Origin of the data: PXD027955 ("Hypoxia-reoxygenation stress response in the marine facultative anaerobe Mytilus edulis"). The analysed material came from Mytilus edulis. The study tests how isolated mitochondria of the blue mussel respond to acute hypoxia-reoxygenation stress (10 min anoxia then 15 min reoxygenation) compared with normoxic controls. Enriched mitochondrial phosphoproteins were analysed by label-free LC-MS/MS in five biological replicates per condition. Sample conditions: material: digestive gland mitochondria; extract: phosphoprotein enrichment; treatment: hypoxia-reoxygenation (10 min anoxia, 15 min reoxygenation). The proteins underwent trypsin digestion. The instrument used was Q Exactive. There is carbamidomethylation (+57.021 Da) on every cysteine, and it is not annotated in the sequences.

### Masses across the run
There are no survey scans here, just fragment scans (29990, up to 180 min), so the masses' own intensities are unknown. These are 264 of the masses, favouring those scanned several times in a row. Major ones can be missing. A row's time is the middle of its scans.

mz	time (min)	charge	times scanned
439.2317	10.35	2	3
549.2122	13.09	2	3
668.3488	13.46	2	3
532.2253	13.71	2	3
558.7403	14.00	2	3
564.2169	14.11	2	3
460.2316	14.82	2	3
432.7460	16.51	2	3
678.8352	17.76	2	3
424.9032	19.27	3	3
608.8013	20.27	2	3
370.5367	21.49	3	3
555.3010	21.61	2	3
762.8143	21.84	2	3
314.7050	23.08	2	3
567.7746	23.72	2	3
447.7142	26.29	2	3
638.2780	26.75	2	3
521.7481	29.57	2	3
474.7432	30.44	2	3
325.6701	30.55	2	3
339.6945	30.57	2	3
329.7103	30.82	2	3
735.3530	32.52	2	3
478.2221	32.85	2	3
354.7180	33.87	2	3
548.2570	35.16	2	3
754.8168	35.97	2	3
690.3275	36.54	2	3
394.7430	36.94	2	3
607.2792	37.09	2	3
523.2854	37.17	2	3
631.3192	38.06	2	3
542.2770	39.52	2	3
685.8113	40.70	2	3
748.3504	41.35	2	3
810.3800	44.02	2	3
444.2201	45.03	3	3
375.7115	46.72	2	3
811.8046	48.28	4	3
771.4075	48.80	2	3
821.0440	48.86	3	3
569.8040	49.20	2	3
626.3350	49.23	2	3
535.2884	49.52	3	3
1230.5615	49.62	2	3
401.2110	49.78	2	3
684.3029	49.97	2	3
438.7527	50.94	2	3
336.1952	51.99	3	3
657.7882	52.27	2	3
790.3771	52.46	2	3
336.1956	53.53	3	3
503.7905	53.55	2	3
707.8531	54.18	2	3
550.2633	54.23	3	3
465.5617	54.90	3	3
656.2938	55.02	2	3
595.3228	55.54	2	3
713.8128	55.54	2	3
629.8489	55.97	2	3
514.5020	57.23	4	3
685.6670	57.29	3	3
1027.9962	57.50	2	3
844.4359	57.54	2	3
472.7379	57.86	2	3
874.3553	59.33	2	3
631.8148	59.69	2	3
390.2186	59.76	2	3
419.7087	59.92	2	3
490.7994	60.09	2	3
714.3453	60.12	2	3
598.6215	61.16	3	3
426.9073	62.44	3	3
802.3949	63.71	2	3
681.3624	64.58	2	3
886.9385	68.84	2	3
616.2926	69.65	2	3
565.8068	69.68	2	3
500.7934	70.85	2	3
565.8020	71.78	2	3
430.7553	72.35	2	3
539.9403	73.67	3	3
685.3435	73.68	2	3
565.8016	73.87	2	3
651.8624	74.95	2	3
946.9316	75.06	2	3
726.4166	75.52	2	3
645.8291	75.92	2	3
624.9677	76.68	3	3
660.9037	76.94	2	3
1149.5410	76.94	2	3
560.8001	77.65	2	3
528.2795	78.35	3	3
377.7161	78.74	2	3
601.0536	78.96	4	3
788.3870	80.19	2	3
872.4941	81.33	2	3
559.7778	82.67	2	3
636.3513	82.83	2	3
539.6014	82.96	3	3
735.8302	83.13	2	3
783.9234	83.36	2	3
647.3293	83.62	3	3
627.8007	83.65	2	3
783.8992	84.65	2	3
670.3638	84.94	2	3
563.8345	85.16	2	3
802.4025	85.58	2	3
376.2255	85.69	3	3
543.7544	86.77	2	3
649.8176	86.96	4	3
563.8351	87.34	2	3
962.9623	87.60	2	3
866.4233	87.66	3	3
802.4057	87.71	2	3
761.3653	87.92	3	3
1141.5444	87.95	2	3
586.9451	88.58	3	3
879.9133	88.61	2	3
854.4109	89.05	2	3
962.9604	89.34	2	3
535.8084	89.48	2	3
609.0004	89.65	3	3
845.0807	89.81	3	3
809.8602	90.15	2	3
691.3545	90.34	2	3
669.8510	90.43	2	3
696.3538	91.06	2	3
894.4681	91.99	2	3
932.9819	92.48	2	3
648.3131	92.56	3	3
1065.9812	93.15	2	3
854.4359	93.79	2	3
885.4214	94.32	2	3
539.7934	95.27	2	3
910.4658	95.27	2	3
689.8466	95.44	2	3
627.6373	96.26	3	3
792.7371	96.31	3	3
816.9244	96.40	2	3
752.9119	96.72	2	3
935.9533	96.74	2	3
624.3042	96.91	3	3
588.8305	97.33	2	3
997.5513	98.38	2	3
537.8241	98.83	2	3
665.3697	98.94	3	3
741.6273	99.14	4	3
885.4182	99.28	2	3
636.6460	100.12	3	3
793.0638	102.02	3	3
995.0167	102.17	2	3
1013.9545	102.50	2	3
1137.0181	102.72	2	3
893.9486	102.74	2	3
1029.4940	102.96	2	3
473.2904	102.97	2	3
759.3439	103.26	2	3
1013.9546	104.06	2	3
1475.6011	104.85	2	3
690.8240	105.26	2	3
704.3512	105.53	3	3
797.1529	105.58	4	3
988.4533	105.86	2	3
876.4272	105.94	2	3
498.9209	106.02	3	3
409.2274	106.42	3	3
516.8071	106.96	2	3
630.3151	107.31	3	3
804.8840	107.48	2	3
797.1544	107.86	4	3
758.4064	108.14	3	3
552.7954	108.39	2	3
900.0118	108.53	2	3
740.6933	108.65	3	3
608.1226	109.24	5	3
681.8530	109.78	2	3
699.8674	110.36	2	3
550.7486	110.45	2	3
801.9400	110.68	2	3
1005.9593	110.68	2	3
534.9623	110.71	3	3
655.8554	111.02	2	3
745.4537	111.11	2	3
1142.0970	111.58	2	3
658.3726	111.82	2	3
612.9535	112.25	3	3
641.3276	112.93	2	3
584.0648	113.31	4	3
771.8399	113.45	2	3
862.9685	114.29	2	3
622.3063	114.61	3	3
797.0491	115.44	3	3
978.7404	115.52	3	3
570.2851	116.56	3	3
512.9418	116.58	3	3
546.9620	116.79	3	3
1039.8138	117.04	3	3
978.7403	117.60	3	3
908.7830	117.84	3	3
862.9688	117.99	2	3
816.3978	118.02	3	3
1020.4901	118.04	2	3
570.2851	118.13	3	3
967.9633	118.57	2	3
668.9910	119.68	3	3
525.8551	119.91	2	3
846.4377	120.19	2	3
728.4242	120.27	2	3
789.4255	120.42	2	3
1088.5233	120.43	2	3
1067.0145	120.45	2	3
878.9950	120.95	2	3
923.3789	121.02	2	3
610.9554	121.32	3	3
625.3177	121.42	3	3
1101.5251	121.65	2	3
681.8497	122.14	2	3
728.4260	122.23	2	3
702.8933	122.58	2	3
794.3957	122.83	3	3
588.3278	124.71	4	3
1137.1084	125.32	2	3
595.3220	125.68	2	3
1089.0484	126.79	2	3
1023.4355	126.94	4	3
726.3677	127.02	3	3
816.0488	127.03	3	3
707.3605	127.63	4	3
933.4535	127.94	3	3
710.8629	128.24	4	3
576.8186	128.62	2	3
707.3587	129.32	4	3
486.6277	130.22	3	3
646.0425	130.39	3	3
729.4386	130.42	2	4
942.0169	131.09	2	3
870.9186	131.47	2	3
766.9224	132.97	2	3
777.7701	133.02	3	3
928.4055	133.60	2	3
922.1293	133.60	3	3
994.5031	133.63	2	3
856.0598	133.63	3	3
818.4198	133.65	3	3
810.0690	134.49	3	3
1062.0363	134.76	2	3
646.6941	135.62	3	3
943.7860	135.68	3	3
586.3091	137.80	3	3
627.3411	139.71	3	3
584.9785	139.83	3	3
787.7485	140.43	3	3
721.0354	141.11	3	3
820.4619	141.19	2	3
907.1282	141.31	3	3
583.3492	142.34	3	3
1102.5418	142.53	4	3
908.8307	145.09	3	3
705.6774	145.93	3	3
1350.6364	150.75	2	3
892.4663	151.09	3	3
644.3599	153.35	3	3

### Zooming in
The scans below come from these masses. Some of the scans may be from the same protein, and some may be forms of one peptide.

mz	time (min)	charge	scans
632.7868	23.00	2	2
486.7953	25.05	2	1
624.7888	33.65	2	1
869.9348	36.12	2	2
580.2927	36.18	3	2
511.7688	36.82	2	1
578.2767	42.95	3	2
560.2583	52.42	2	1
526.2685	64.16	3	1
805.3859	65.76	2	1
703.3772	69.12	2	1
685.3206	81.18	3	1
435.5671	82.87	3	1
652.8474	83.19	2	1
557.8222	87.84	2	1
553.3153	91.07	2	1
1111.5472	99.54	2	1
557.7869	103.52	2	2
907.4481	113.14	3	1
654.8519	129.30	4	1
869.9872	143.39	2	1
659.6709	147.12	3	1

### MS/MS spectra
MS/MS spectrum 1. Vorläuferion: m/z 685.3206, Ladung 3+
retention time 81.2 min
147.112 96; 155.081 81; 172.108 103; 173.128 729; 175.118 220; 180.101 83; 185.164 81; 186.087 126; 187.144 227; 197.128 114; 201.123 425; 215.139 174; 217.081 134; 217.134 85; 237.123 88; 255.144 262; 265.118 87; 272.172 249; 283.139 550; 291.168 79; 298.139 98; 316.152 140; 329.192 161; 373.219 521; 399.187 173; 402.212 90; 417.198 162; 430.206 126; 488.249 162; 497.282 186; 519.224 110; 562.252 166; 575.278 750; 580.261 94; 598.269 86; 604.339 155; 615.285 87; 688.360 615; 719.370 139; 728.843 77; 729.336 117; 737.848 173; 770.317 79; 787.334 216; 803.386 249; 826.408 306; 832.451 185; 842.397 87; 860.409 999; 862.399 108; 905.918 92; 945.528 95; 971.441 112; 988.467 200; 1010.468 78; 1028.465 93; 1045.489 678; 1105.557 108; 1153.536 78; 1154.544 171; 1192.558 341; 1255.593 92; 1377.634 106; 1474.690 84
Explained peaks: y1 +R = 175.118, y2 +P = 272.172, y3 +T = 373.219, y4 +D = 488.249, y5 +S = 575.278, y6 +I = 688.360, y7 +D = 803.386, y8 +G = 860.409, y9 +Q = 988.467, y10 +G = 1045.489, y11 +F = 1192.558, y13 +GQ = 1377.634, y14 +P = 1474.690, y14++ = 737.848, b2 +TV = 201.123, b3 +D = 316.152, b4 +T = 417.198, b5 +Y = 580.261, b8 +PGQ = 862.399, y2-NH3 = 255.144, y8-H2O = 842.397, y9-NH3 = 971.441, y10-NH3 = 1028.465, y14-H2O++ = 728.843, y14-NH3++ = 729.336, b3-H2O = 298.139, b4-H2O = 399.187, b5-H2O = 562.252, a2 = 173.128, internal PG = 155.081, internal GQ = 186.087, internal DT = 217.081, internal TY-CO = 237.123, internal TY = 265.118, internal PGQ = 283.139, internal PGQF = 430.206, internal PGQFGQ = 615.285
Interpretation: TVDTYPGQFGQGDISDTPR
Conf.: 99%

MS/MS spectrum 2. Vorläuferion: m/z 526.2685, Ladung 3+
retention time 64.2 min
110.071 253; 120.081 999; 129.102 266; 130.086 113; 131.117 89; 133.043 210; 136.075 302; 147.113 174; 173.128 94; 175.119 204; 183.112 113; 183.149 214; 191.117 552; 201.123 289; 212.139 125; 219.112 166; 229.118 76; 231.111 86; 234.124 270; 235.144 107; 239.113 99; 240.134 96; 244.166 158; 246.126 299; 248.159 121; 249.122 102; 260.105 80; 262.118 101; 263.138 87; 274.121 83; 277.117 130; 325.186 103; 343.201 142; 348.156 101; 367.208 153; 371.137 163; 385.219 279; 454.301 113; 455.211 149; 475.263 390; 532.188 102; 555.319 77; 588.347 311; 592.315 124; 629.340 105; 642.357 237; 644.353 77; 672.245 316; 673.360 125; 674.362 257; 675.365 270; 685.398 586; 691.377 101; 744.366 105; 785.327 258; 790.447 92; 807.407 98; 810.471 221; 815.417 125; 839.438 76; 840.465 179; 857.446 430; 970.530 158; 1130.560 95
Explained peaks: y1 +K = 147.113, y2 +T = 248.159, y3 +H = 385.219, y5 +AV = 555.319, y6 +S = 642.357, y8 +SQ = 857.446, y9 +I = 970.530, y10 +C = 1130.560, b2 +AF = 219.112, b3 +E = 348.156, y1-H2O = 129.102, y1-NH3 = 130.086, y3-H2O = 367.208, y8-H2O = 839.438, y13-H2O++ = 744.366, a2 = 191.117, H immonium = 110.071, F immonium = 120.081, C(cam) immonium = 133.043
Interpretation: AFEVCISQSAVHTK
Conf.: 90%

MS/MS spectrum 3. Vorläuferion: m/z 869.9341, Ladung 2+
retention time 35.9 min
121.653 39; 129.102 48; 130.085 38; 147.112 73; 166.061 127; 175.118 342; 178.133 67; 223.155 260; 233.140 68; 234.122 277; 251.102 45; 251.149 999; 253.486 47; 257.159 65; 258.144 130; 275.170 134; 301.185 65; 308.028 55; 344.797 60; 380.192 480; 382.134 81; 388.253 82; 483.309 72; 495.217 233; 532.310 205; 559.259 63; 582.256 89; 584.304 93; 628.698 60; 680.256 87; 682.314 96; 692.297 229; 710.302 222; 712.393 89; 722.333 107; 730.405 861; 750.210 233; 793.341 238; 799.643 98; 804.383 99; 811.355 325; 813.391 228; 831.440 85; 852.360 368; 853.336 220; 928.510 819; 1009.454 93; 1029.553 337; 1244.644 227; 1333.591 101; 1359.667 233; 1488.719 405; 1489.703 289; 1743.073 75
Explained peaks: y1 +K = 147.112, y2 +Q = 275.170, y3 +L = 388.253, y5 +GS = 532.310, y7 +PT = 730.405, y9 +PT = 928.510, y10 +T = 1029.553, y12 +SQ = 1244.644, y13 +D = 1359.667, y14 +E = 1488.719, y15++ +H = 813.391, b2 +LH = 251.149, b3 +E = 380.192, b4 +D = 495.217, b5 +S = 582.256, b6 +Q = 710.302, b7 +T = 811.355, b9 +PT = 1009.454, y1-H2O = 129.102, y1-NH3 = 130.085, y2-H2O = 257.159, y2-NH3 = 258.144, y7-H2O = 712.393, y15-H2O++ = 804.383, b2-H2O = 233.140, b6-H2O = 692.297, b7-H2O = 793.341, b13-H2O = 1333.591, a2 = 223.155, a6 = 682.314, internal HED = 382.134, internal PTGSLQ = 584.304
Interpretation: LHEDSQTPTPTGSLQK
Conf.: 99%

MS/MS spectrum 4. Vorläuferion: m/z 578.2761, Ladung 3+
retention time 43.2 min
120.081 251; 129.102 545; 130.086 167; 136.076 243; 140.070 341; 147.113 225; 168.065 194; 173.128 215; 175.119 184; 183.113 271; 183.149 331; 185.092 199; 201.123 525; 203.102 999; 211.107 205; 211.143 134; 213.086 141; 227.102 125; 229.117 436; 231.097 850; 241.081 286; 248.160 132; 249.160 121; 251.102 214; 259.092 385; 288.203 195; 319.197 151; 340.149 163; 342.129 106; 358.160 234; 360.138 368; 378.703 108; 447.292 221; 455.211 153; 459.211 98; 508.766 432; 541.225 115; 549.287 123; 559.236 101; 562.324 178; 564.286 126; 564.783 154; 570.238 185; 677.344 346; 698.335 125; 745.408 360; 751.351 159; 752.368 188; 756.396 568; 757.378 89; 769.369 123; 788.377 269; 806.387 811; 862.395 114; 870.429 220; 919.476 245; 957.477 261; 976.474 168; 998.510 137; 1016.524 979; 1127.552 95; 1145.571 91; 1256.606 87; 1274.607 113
Explained peaks: nothing assigned
Interpretation: not identified

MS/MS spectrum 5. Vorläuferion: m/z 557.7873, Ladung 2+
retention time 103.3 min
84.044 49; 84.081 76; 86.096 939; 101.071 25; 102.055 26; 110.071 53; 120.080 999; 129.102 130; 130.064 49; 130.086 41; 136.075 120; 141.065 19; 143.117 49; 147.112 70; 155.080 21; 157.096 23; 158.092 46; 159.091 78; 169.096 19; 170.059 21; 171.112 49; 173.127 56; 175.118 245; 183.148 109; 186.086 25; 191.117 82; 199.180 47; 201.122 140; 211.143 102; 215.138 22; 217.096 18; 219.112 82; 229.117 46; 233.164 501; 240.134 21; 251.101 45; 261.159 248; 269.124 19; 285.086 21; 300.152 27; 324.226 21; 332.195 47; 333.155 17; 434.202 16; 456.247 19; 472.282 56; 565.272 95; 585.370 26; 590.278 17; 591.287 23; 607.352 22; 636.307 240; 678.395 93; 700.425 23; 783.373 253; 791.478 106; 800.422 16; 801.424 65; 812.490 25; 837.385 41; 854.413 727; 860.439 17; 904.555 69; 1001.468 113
Explained peaks: y1 +R = 175.118, y4 +NFE = 565.272, y5 +A = 636.307, y6 +F = 783.373, y7 +A = 854.413, b2 +LF = 261.159, b3 +A = 332.195, y1-NH3 = 158.092, y3-NH3 = 434.202, y7-NH3 = 837.385, a2 = 233.164, internal AN = 186.086, internal FA-CO = 191.117, internal FA = 219.112, internal FAN = 333.155, E-H2O immonium = 84.044, L/I immonium = 86.096, E immonium = 102.055, F immonium = 120.080
Interpretation: LFAFANFER
Conf.: 99%

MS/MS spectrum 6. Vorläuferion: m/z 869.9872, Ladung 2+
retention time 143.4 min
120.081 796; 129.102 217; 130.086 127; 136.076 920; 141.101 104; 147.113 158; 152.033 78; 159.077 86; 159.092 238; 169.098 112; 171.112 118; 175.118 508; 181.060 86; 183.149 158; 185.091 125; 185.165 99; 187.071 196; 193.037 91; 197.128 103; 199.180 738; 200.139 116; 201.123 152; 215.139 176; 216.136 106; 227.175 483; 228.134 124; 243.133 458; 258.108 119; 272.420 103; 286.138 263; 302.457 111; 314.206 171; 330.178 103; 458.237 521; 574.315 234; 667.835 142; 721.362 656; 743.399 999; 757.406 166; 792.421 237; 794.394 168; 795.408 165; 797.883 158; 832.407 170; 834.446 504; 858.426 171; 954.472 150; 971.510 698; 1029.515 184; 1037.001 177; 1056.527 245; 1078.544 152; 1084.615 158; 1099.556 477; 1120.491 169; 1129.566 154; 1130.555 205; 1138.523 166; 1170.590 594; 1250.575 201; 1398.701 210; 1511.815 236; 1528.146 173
Explained peaks: nothing assigned
Interpretation: not identified

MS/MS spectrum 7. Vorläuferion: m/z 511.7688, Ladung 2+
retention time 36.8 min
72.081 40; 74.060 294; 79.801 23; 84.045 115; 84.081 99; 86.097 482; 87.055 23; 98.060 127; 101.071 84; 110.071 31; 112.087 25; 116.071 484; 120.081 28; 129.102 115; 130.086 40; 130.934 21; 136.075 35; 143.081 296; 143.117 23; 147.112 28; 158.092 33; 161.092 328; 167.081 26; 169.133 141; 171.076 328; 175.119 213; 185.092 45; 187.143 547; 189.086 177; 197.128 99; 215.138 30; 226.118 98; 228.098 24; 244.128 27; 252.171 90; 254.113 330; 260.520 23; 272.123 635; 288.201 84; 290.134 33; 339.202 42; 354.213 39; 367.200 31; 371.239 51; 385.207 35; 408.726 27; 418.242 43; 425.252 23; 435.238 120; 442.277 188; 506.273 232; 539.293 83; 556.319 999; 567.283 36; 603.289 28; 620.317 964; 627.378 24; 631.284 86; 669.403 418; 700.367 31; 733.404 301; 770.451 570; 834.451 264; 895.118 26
Explained peaks: y1 +R = 175.119, y2 +L = 288.201, y3 +M(ox) = 435.238, y4 +A = 506.273, y5 +N = 620.317, y6 +I = 733.404, y6++ = 367.200, y7 +T = 834.451, b2 +ST = 189.086, b3 +T = 290.134, y1-NH3 = 158.092, y3-CH4SO = 371.239, y4-CH4SO = 442.277, y5-CH4SO = 556.319, y5-NH3 = 603.289, y6-CH4SO = 669.403, y7-CH4SO = 770.451, y7-H2O++ = 408.726, b2-H2O = 171.076, b3-H2O = 272.123, b4-H2O = 385.207, a2 = 161.092, internal TI-CO = 187.143, internal TI-H2O = 197.128, internal TI = 215.138, T immonium = 74.060, L/I immonium = 86.097, N immonium = 87.055, R-NH3 immonium = 112.087
Interpretation: STTINAM(ox)LR
Conf.: 99%

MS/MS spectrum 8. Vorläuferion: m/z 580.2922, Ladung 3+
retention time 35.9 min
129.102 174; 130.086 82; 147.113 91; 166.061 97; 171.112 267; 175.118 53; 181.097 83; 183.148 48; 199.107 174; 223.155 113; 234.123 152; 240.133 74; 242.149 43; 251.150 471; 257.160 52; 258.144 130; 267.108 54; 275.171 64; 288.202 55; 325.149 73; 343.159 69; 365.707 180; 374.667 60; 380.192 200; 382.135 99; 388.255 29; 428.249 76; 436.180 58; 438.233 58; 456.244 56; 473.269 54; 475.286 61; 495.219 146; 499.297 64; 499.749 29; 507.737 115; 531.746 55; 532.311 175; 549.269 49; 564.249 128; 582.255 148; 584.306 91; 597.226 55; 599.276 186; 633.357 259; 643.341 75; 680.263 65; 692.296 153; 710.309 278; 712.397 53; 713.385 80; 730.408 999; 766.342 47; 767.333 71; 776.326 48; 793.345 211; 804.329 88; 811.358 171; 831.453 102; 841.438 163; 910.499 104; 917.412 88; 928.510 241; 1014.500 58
The same neutral mass as scan 3, at another charge and at about the same time. Shared peaks include that scan's b6, b7, y1, y2, y3, y5, y7 and y9.
Explained peaks: y1 +K = 147.113, y2 +Q = 275.171, y3 +L = 388.255, y4 +S = 475.286, y5 +G = 532.311, y6 +T = 633.357, y7 +P = 730.408, y7++ = 365.707, y8 +T = 831.453, y9 +P = 928.510, b2 +LH = 251.150, b3 +E = 380.192, b4 +D = 495.219, b5 +S = 582.255, b6 +Q = 710.309, b7 +T = 811.358, y1-H2O = 129.102, y1-NH3 = 130.086, y2-H2O = 257.160, y2-NH3 = 258.144, y7-H2O = 712.397, y7-NH3 = 713.385, y9-H2O = 910.499, y9-NH3++ = 456.244, b6-H2O = 692.296, b7-H2O = 793.345, a2 = 223.155, internal TP-CO = 171.112, internal TP-H2O = 181.097, internal TP = 199.107, internal LQ = 242.149, internal HE = 267.108, internal PTGS = 343.159, internal HED = 382.135, internal PTGSLQ = 584.306
Interpretation: LHEDSQTPTPTGSLQK
Conf.: 99%

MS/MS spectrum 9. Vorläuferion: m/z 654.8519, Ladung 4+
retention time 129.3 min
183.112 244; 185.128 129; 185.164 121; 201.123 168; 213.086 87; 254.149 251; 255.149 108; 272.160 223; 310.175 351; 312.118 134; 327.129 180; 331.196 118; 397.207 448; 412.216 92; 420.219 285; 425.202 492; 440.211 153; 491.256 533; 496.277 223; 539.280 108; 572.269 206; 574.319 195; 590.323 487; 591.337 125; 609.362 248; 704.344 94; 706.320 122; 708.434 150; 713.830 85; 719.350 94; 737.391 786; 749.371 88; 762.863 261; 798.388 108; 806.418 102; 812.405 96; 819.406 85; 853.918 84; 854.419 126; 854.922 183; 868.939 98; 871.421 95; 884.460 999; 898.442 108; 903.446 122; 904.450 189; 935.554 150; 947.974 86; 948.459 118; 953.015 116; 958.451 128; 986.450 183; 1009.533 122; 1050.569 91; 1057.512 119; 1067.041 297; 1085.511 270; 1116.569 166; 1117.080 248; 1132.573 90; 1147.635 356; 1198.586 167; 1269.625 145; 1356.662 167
Explained peaks: y2 +YK = 310.175, y4 +SV = 496.277, y5 +L = 609.362, y6 +V = 708.434, y8 +NL = 935.554, y9 +D = 1050.569, y10 +P = 1147.635, y10++ = 574.319, y17++ = 1009.533, y18++ +D = 1067.041, y19++ +V = 1116.569, b2 +LS = 201.123, b3 +A = 272.160, b16++ = 898.442, b2-H2O = 183.112, b3-H2O = 254.149, internal PDN = 327.129, internal PDNL = 440.211, internal PDNLV = 539.280, y19++ 13C = 1117.080
Interpretation: LSALVDDFARPFHPDNLVLSVYK
Conf.: 99%

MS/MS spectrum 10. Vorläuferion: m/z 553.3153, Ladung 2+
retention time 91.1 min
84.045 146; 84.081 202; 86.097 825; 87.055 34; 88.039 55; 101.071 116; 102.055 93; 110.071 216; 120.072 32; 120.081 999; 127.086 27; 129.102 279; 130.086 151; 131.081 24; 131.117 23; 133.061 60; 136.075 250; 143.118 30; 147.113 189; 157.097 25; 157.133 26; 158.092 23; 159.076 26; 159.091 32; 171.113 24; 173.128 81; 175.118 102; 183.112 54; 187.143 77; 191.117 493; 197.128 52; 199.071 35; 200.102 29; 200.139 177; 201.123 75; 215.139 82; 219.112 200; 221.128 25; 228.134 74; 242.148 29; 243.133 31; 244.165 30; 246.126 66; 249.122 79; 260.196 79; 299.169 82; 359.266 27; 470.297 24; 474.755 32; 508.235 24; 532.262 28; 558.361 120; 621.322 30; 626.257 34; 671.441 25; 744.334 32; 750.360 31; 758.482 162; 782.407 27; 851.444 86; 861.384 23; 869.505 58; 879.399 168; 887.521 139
Explained peaks: y1 +K = 147.113, y2 +I = 260.196, y3 +V = 359.266, y5 +AQ = 558.361, y6 +L = 671.441, y7 +S = 758.482, y8 +E = 887.521, b2 +AF = 219.112, y1-H2O = 129.102, y1-NH3 = 130.086, y4-NH3 = 470.297, y8-H2O = 869.505, a2 = 191.117, internal SL-CO = 173.128, internal SL-H2O = 183.112, internal AQ = 200.102, internal QV-CO = 200.139, internal SL = 201.123, internal QV = 228.134, internal AQV = 299.169, E-H2O immonium = 84.045, K-NH3 immonium = 84.081, L/I immonium = 86.097, Q immonium = 101.071, E immonium = 102.055, F immonium = 120.081
Interpretation: AFESLAQVIK
Conf.: 99%

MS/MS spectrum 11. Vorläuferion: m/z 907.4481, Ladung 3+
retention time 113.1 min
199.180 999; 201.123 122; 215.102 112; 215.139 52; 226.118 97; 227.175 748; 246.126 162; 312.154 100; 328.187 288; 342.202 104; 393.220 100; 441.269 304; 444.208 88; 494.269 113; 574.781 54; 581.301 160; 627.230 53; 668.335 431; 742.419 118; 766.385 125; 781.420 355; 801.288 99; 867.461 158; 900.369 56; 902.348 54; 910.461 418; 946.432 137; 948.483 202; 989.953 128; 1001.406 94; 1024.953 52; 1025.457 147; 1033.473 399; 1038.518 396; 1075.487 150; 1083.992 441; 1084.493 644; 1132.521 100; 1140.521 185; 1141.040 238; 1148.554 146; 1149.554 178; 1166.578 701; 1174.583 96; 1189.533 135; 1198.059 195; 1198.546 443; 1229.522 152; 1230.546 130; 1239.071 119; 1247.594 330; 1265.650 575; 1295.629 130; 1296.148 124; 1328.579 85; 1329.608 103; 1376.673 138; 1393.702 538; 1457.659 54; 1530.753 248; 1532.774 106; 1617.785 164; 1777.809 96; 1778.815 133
Explained peaks: y3 +FAR = 393.220, y4 +T = 494.269, y5 +S = 581.301, y6 +S = 668.335, y7 +L = 781.420, y8 +E = 910.461, y9 +Q = 1038.518, y10 +Q = 1166.578, y11 +V = 1265.650, y12 +Q = 1393.702, y13 +H = 1530.753, y14 +S = 1617.785, y15 +C = 1777.809, y16++ +N = 946.432, y17++ +S = 989.953, y18++ +S = 1033.473, y19++ +T = 1083.992, y20++ +L = 1140.521, y21++ +D = 1198.059, y22++ +V = 1247.594, b2 +LI = 227.175, b4 +VD = 441.269, y10-H2O = 1148.554, y10-NH3 = 1149.554, y10-H2O++ = 574.781, y12-NH3 = 1376.673, y18-NH3++ = 1024.953, y19-NH3++ = 1075.487, y21-NH3++ = 1189.533, y22-NH3++ = 1239.071, y23-NH3++ = 1295.629, a2 = 199.180, internal LS = 201.123, internal VD = 215.102, internal LT = 215.139, internal IVD = 328.187, y19++ 13C = 1084.493, y15 13C = 1778.815
Interpretation: LIVDLTSSNCSHQVQQELSSTFAR
Conf.: 99%

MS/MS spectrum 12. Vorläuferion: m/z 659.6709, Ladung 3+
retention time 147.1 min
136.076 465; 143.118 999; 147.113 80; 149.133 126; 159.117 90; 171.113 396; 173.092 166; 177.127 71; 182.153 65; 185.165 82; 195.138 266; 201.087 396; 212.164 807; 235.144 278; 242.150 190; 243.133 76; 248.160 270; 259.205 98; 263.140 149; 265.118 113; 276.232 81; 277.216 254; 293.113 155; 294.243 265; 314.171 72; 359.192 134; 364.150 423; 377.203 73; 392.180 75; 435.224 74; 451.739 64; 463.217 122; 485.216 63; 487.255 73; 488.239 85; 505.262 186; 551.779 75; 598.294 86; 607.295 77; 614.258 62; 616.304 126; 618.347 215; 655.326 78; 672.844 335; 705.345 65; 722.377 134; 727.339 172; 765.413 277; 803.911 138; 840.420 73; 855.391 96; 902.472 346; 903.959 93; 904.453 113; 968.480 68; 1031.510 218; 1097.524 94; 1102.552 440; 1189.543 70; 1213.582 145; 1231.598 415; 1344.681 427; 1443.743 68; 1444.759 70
Explained peaks: y1 +K = 147.113, y2 +T = 248.160, y3 +E = 377.203, y4 +Q = 505.262, y5 +L = 618.347, y6 +F = 765.413, y7 +H = 902.472, y7++ = 451.739, y8 +E = 1031.510, y9 +A = 1102.552, y9++ = 551.779, y10 +E = 1231.598, y10++ = 616.304, y11 +L = 1344.681, y11++ = 672.844, y12 +V = 1443.743, y12++ = 722.377, y13++ +Y = 803.911, b2 +GI = 171.113, b3 +A = 242.150, y3-H2O = 359.192, y4-H2O = 487.255, y4-NH3 = 488.239, y10-H2O = 1213.582, y10-H2O++ = 607.295, a2 = 143.118, internal AE-CO = 173.092, internal AE = 201.087, internal YV-CO = 235.144, internal LE = 243.133, internal YV = 263.140, internal EY-CO = 265.118, internal EY = 293.113, internal IAE = 314.171, internal AEY = 364.150, internal EYV = 392.180, internal AEYV = 463.217, internal AEHF = 485.216, Y immonium = 136.076
Interpretation: GIAEYVLEAEHFLQETK
Conf.: 99%

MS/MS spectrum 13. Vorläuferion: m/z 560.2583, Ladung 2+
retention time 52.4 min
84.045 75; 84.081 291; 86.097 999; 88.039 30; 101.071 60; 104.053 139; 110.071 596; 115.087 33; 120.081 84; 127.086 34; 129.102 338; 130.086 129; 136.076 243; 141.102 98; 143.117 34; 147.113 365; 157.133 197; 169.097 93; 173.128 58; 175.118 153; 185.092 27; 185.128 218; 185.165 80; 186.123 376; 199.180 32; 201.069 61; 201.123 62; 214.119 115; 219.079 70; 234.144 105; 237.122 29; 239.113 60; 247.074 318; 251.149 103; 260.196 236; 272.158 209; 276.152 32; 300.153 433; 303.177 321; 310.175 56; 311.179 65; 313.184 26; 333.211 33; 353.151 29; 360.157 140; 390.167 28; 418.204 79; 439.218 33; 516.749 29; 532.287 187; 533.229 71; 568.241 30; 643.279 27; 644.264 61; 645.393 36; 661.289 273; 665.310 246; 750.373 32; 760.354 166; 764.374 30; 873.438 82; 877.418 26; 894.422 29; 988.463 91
Explained peaks: y1 +R = 175.118, y2 +Q = 303.177, y3 +D = 418.204, y4 +D = 533.229, y5 +Q = 661.289, y6 +V = 760.354, y7 +L = 873.438, y8 +D = 988.463, b2 +MD = 247.074, b3 +L = 360.157, y5-H2O = 643.279, y5-NH3 = 644.264, a2 = 219.079, Q-NH3 immonium = 84.045, L/I immonium = 86.097, D immonium = 88.039, Q immonium = 101.071, M immonium = 104.053
Interpretation: MDLVQDDQR
Conf.: 99%

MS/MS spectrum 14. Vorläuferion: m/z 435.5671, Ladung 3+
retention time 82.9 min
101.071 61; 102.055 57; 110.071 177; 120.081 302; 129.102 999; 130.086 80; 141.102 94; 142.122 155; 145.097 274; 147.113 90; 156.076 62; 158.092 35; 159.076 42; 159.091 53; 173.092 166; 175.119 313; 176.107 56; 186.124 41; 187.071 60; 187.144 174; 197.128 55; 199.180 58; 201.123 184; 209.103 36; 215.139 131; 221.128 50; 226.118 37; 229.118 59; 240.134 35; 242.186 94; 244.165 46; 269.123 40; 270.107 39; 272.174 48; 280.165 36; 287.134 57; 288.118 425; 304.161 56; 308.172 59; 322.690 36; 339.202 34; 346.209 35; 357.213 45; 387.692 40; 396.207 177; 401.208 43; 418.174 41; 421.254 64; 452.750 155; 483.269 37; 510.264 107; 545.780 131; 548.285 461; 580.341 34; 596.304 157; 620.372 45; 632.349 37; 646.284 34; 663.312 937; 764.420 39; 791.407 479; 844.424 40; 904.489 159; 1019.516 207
Explained peaks: y1 +R = 175.119, y2 +E = 304.161, y4 +IM = 548.285, y5 +D = 663.312, y6 +K = 791.407, y6++ = 396.207, y7 +L = 904.489, y7++ = 452.750, y8 +D = 1019.516, y8++ = 510.264, y9++ +A = 545.780, y10++ +T = 596.304, b2 +IT = 215.139, y1-NH3 = 158.092, y2-NH3 = 287.134, y3-NH3 = 418.174, y5-NH3 = 646.284, y6-NH3++ = 387.692, b2-H2O = 197.128, a2 = 187.144, internal TA-CO = 145.097, internal AD-CO = 159.076, internal TA = 173.092, internal AD = 187.071, internal DL-CO = 201.123, internal DL = 229.118, internal LK = 242.186, internal TAD-H2O = 270.107, internal TAD = 288.118, internal DLK = 357.213, E immonium = 102.055
Interpretation: ITADLKDIMER
Conf.: 99%

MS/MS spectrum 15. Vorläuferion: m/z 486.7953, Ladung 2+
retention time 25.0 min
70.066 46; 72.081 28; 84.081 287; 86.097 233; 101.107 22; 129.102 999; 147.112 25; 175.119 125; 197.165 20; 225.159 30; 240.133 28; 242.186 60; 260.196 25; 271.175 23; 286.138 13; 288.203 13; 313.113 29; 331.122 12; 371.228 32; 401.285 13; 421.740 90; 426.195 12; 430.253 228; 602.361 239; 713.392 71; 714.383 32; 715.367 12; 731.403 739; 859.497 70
Explained peaks: y1 +R = 175.119, y2 +I = 288.203, y3 +L = 401.285, y5 +NS = 602.361, y6 +E = 731.403, y7 +K = 859.497, y7++ = 430.253, b2 +LK = 242.186, b3 +E = 371.228, y2-NH3 = 271.175, y6-H2O = 713.392, y6-NH3 = 714.383, y7-NH3++ = 421.740, b2-NH3 = 225.159, internal ENS-H2O = 313.113, internal ENS = 331.122, K-NH3 immonium = 84.081, L/I immonium = 86.097, K immonium = 101.107
Interpretation: LKENSLIR
Conf.: 99%

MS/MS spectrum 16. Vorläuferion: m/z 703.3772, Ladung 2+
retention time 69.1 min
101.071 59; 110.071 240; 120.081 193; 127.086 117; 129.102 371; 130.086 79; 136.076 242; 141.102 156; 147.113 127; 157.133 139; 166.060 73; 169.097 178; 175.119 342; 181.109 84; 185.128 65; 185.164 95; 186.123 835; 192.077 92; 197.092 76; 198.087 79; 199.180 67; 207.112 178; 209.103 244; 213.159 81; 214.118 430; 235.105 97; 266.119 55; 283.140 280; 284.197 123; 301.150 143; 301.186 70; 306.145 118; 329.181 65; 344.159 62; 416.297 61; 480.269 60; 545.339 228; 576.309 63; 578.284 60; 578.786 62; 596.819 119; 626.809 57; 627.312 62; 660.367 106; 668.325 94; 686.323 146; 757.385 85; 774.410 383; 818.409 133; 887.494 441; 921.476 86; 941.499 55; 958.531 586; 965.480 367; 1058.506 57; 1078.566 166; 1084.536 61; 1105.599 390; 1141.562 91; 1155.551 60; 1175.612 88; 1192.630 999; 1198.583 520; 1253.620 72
Explained peaks: y1 +R = 175.119, y3 +IK = 416.297, y4 +E = 545.339, y5 +D = 660.367, y6 +N = 774.410, y7 +L = 887.494, y8 +A = 958.531, y9 +F = 1105.599, y10 +S = 1192.630, y10++ = 596.819, b2 +NV = 214.118, b3 +S = 301.150, y6-NH3 = 757.385, y8-NH3 = 941.499, y10-NH3 = 1175.612, b2-NH3 = 197.092, b3-H2O = 283.140, a2 = 186.123, internal AL-CO = 157.133, internal AL = 185.128, internal SFA = 306.145, F immonium = 120.081
Interpretation: NVSFALNDEIKR
Conf.: 99%

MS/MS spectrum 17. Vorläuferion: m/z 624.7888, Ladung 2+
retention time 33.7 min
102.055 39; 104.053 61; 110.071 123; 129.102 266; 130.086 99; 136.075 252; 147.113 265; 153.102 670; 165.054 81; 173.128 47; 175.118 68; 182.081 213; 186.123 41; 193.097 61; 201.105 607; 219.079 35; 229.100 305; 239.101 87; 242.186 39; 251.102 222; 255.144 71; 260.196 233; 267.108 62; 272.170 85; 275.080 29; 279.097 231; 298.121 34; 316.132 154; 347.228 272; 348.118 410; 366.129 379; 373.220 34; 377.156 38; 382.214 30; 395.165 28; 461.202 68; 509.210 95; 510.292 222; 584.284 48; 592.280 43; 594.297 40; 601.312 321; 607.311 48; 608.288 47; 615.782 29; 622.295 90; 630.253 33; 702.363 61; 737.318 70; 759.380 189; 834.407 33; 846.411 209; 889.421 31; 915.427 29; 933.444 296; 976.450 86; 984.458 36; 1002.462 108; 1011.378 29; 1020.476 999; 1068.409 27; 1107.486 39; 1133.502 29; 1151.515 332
Explained peaks: y1 +R = 175.118, y2 +P = 272.170, y3 +T = 373.220, y5 +PM = 601.312, y6 +T = 702.363, y7 +G = 759.380, y8 +S = 846.411, y9 +S = 933.444, y10 +S = 1020.476, y11 +M = 1151.515, b2 +PM = 229.100, b3 +S = 316.132, y2-NH3 = 255.144, y5-NH3 = 584.284, y9-H2O = 915.427, y10-H2O = 1002.462, y11-H2O = 1133.502, b3-H2O = 298.121, b7-H2O = 630.253, a2 = 201.105, parent-H2O++ = 615.782, internal MS = 219.079, M immonium = 104.053
Interpretation: PMSSSGTPMTPR
Conf.: 99%

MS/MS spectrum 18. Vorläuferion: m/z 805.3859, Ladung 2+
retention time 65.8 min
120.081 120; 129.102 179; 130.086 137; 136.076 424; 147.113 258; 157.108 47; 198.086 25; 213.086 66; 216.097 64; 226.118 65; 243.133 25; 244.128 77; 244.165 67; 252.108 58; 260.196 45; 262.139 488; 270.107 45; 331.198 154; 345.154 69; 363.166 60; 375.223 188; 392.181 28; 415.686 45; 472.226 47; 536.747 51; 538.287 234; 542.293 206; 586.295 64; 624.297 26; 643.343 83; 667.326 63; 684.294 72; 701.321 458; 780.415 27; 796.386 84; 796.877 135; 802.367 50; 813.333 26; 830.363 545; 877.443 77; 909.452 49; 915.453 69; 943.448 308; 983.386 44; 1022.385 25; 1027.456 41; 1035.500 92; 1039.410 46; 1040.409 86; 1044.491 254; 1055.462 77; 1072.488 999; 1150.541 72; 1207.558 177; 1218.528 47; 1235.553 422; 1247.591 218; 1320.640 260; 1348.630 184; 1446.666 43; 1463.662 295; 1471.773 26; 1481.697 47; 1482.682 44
Explained peaks: y1 +K = 147.113, y2 +D = 262.139, y3 +L = 375.223, y4 +Y = 538.287, y5 +E = 667.326, y6 +L = 780.415, y7 +E = 909.452, b5 = 586.295, b6 +D = 701.321, b7 +E = 830.363, b7++ = 415.686, b8 +L = 943.448, b8++ = 472.226, b9 +E = 1072.488, b9++ = 536.747, b10 +Y = 1235.553, b11 +L = 1348.630, b12 +D = 1463.662, y1-H2O = 129.102, y1-NH3 = 130.086, y2-H2O = 244.128, b6-NH3 = 684.294, b7-NH3 = 813.333, b9-NH3 = 1055.462, b10-NH3 = 1218.528, a7 = 802.367, a8 = 915.453, a9 = 1044.491, a10 = 1207.558, a11 = 1320.640, parent-H2O++ = 796.386, parent-NH3++ = 796.877, internal EL = 243.133, internal YLD = 392.181, Y immonium = 136.076
Interpretation: RQETADELEYLDK
Conf.: 99%

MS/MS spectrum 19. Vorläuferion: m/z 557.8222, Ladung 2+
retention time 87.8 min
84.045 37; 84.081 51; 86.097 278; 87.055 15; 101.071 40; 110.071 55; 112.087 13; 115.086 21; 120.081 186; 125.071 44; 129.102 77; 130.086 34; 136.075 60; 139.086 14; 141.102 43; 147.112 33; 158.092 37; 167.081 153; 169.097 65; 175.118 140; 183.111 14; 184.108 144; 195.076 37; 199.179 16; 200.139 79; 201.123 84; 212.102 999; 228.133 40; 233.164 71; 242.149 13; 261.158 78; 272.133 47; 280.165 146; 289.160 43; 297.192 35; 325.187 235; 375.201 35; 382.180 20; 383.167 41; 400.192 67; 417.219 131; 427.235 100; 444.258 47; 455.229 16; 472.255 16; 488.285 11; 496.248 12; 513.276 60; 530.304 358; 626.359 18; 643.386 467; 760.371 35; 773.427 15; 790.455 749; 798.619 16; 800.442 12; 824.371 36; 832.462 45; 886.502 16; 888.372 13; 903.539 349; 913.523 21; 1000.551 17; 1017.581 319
Explained peaks: y1 +R = 175.118, y2 +N = 289.160, y3 +Q = 417.219, y4 +L = 530.304, y5 +I = 643.386, y6 +F = 790.455, y7 +I = 903.539, y8 +N = 1017.581, b2 +PN = 212.102, b3 +I = 325.187, b4 +F = 472.255, y1-NH3 = 158.092, y2-NH3 = 272.133, y3-NH3 = 400.192, y4-NH3 = 513.276, y5-NH3 = 626.359, y6-NH3 = 773.427, y8-NH3 = 1000.551, b2-NH3 = 195.076, b4-NH3 = 455.229, a2 = 184.108, a3 = 297.192, a4 = 444.258, internal NI-CO = 200.139, internal NI = 228.133, internal IF-CO = 233.164, internal LQ = 242.149, internal IF = 261.158, internal NIF = 375.201, internal NIFI = 488.285, Q-NH3 immonium = 84.045, L/I immonium = 86.097, N immonium = 87.055, Q immonium = 101.071, R-NH3 immonium = 112.087, F immonium = 120.081
Interpretation: PNIFILQNR
Conf.: 99%

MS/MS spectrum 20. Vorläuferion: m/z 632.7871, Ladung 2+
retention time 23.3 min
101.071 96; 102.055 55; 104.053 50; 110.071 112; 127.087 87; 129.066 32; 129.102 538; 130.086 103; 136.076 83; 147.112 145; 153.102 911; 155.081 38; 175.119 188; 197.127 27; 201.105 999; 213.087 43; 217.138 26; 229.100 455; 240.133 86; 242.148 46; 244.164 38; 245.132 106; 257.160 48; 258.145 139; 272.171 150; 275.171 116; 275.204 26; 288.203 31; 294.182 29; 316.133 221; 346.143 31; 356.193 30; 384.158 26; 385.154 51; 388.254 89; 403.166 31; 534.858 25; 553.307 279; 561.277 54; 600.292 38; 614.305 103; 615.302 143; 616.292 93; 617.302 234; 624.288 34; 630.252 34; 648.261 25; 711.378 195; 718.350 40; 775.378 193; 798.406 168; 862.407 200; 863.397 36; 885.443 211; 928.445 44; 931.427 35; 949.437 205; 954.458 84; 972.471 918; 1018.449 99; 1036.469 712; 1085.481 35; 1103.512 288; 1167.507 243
Against scan 17, this peptide measures about 16.00 Da heavier. Shared peaks include scan 17's b2, b3, y1 and y2. Moved by the same mass: that scan's y5 to 617.302, y6 to 718.350, y7 to 775.378, y8 to 862.407, y9 to 949.437.
Explained peaks: y1 +R = 175.119, y2 +P = 272.171, y5 +PM(ox)T = 617.302, y6 +T = 718.350, y7 +G = 775.378, y8 +S = 862.407, y9 +S = 949.437, y10 +S = 1036.469, y11 +M = 1167.507, b2 +PM = 229.100, b3 +S = 316.133, b4 +S = 403.166, b7 +SGT = 648.261, y3-NH3 = 356.193, y5-CH4SO = 553.307, y5-NH3 = 600.292, y7-CH4SO = 711.378, y8-CH4SO = 798.406, y9-CH4SO = 885.443, y9-H2O = 931.427, y10-CH4SO = 972.471, y10-H2O = 1018.449, y11-CH4SO = 1103.512, b4-H2O = 385.154, b7-H2O = 630.252, a2 = 201.105, internal TPM(ox) = 346.143, M immonium = 104.053
Interpretation: PMSSSGTPM(ox)TPR
Conf.: 98%

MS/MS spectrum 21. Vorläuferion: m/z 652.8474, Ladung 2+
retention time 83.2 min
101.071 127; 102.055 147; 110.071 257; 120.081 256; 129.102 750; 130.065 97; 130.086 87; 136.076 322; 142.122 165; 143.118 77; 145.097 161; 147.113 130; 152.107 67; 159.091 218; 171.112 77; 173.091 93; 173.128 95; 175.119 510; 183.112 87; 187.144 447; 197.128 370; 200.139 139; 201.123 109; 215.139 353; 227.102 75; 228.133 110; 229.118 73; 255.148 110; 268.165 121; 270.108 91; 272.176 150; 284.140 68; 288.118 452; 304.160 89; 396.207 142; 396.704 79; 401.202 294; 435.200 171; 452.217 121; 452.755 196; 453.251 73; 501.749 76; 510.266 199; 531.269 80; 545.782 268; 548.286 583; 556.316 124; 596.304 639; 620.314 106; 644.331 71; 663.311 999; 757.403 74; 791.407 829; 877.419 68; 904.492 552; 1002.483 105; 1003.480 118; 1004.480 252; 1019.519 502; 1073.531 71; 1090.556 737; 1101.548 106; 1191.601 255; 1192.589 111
The same neutral mass as scan 14, in a different charge state and at about the same time. Shared peaks include scan 14's y5, y6, y6++, y7, y8, y8++, y9++ and y10++.
Explained peaks: y1 +R = 175.119, y2 +E = 304.160, y3 +M = 435.200, y4 +I = 548.286, y5 +D = 663.311, y6 +K = 791.407, y6++ = 396.207, y7 +L = 904.492, y8 +D = 1019.519, y8++ = 510.266, y9 +A = 1090.556, y9++ = 545.782, y10 +T = 1191.601, y10++ = 596.304, b2 +IT = 215.139, b4 +AD = 401.202, b7 +LKD = 757.403, y8-NH3 = 1002.483, y8-NH3++ = 501.749, y9-NH3 = 1073.531, b2-H2O = 197.128, b3-H2O = 268.165, a2 = 187.144, parent-NH3++ = 644.331, internal TA-CO = 145.097, internal TA = 173.091, internal DL-CO = 201.123, internal DL = 229.118, internal TAD-H2O = 270.108, internal TAD = 288.118, E immonium = 102.055, y8-NH3 13C = 1003.480
Interpretation: ITADLKDIMER
Conf.: 99%

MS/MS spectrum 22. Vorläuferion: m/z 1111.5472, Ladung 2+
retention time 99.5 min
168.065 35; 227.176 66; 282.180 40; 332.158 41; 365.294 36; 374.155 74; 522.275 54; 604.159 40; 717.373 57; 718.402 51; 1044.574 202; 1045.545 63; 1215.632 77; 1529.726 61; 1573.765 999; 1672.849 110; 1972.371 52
Explained peaks: y6 = 718.402, y10 = 1044.574, y12 +GN = 1215.632, y15 +PTC = 1573.765, y16 +V = 1672.849, b2 +LL = 227.176
Interpretation: LLYCVPTCGNPTGASLTLER
Conf.: 90%

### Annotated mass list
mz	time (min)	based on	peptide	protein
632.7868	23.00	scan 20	PMSSSGTPM(ox)TPR	MFN2 (A0A8S3RX23)
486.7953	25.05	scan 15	LKENSLIR	MFN2 (A0A8S3RX23)
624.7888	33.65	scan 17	PMSSSGTPMTPR	MFN2 (A0A8S3RX23)
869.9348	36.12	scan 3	LHEDSQTPTPTGSLQK	MFN2 (A0A8S3RX23)
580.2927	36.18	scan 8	LHEDSQTPTPTGSLQK	MFN2 (A0A8S3RX23)
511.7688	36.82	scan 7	STTINAM(ox)LR	MFN2 (A0A8S3RX23)
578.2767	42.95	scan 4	no label	-
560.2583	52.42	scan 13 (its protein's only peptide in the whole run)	MDLVQDDQR	RRAGA_B (A0A8S3QB77) (rests on one peptide)
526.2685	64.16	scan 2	AFEVCISQSAVHTK	MFN2 (A0A8S3RX23)
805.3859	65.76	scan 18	RQETADELEYLDK	MFN2 (A0A8S3RX23)
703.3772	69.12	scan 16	NVSFALNDEIKR	MFN2 (A0A8S3RX23)
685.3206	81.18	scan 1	TVDTYPGQFGQGDISDTPR	MFN2 (A0A8S3RX23)
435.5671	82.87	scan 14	ITADLKDIMER	MFN2 (A0A8S3RX23)
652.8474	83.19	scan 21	ITADLKDIMER	MFN2 (A0A8S3RX23)
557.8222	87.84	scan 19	PNIFILQNR	MFN2 (A0A8S3RX23)
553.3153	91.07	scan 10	AFESLAQVIK	AADAT (A0A8S3Q9F6)
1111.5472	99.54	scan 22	LLYCVPTCGNPTGASLTLER	AADAT (A0A8S3Q9F6)
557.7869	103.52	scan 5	LFAFANFER	MFN2 (A0A8S3RX23)
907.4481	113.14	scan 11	LIVDLTSSNCSHQVQQELSSTFAR	MFN2 (A0A8S3RX23)
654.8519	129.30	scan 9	LSALVDDFARPFHPDNLVLSVYK	MFN2 (A0A8S3RX23)
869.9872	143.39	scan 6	no label	-
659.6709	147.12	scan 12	GIAEYVLEAEHFLQETK	MFN2 (A0A8S3RX23)

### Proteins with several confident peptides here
- Scans 1, 2, 3, 5, 7, 8, 9, 11, 12, 14, 15, 16, 17, 18, 19, 20 and 21: 14 peptides of MFN2 (MEDL_27245, A0A8S3RX23). These scans cover residues 7-25, 55-71, 126-134, 188-195, 253-261, 315-330, 336-358, 369-379, 395-407, 430-464, 517-528 and 614-637 of its 756 residues.
- Scans 10 and 22: 2 peptides of AADAT (MEDL_6402, A0A8S3Q9F6). These scans cover residues 195-214 and 412-421 of its 428 residues.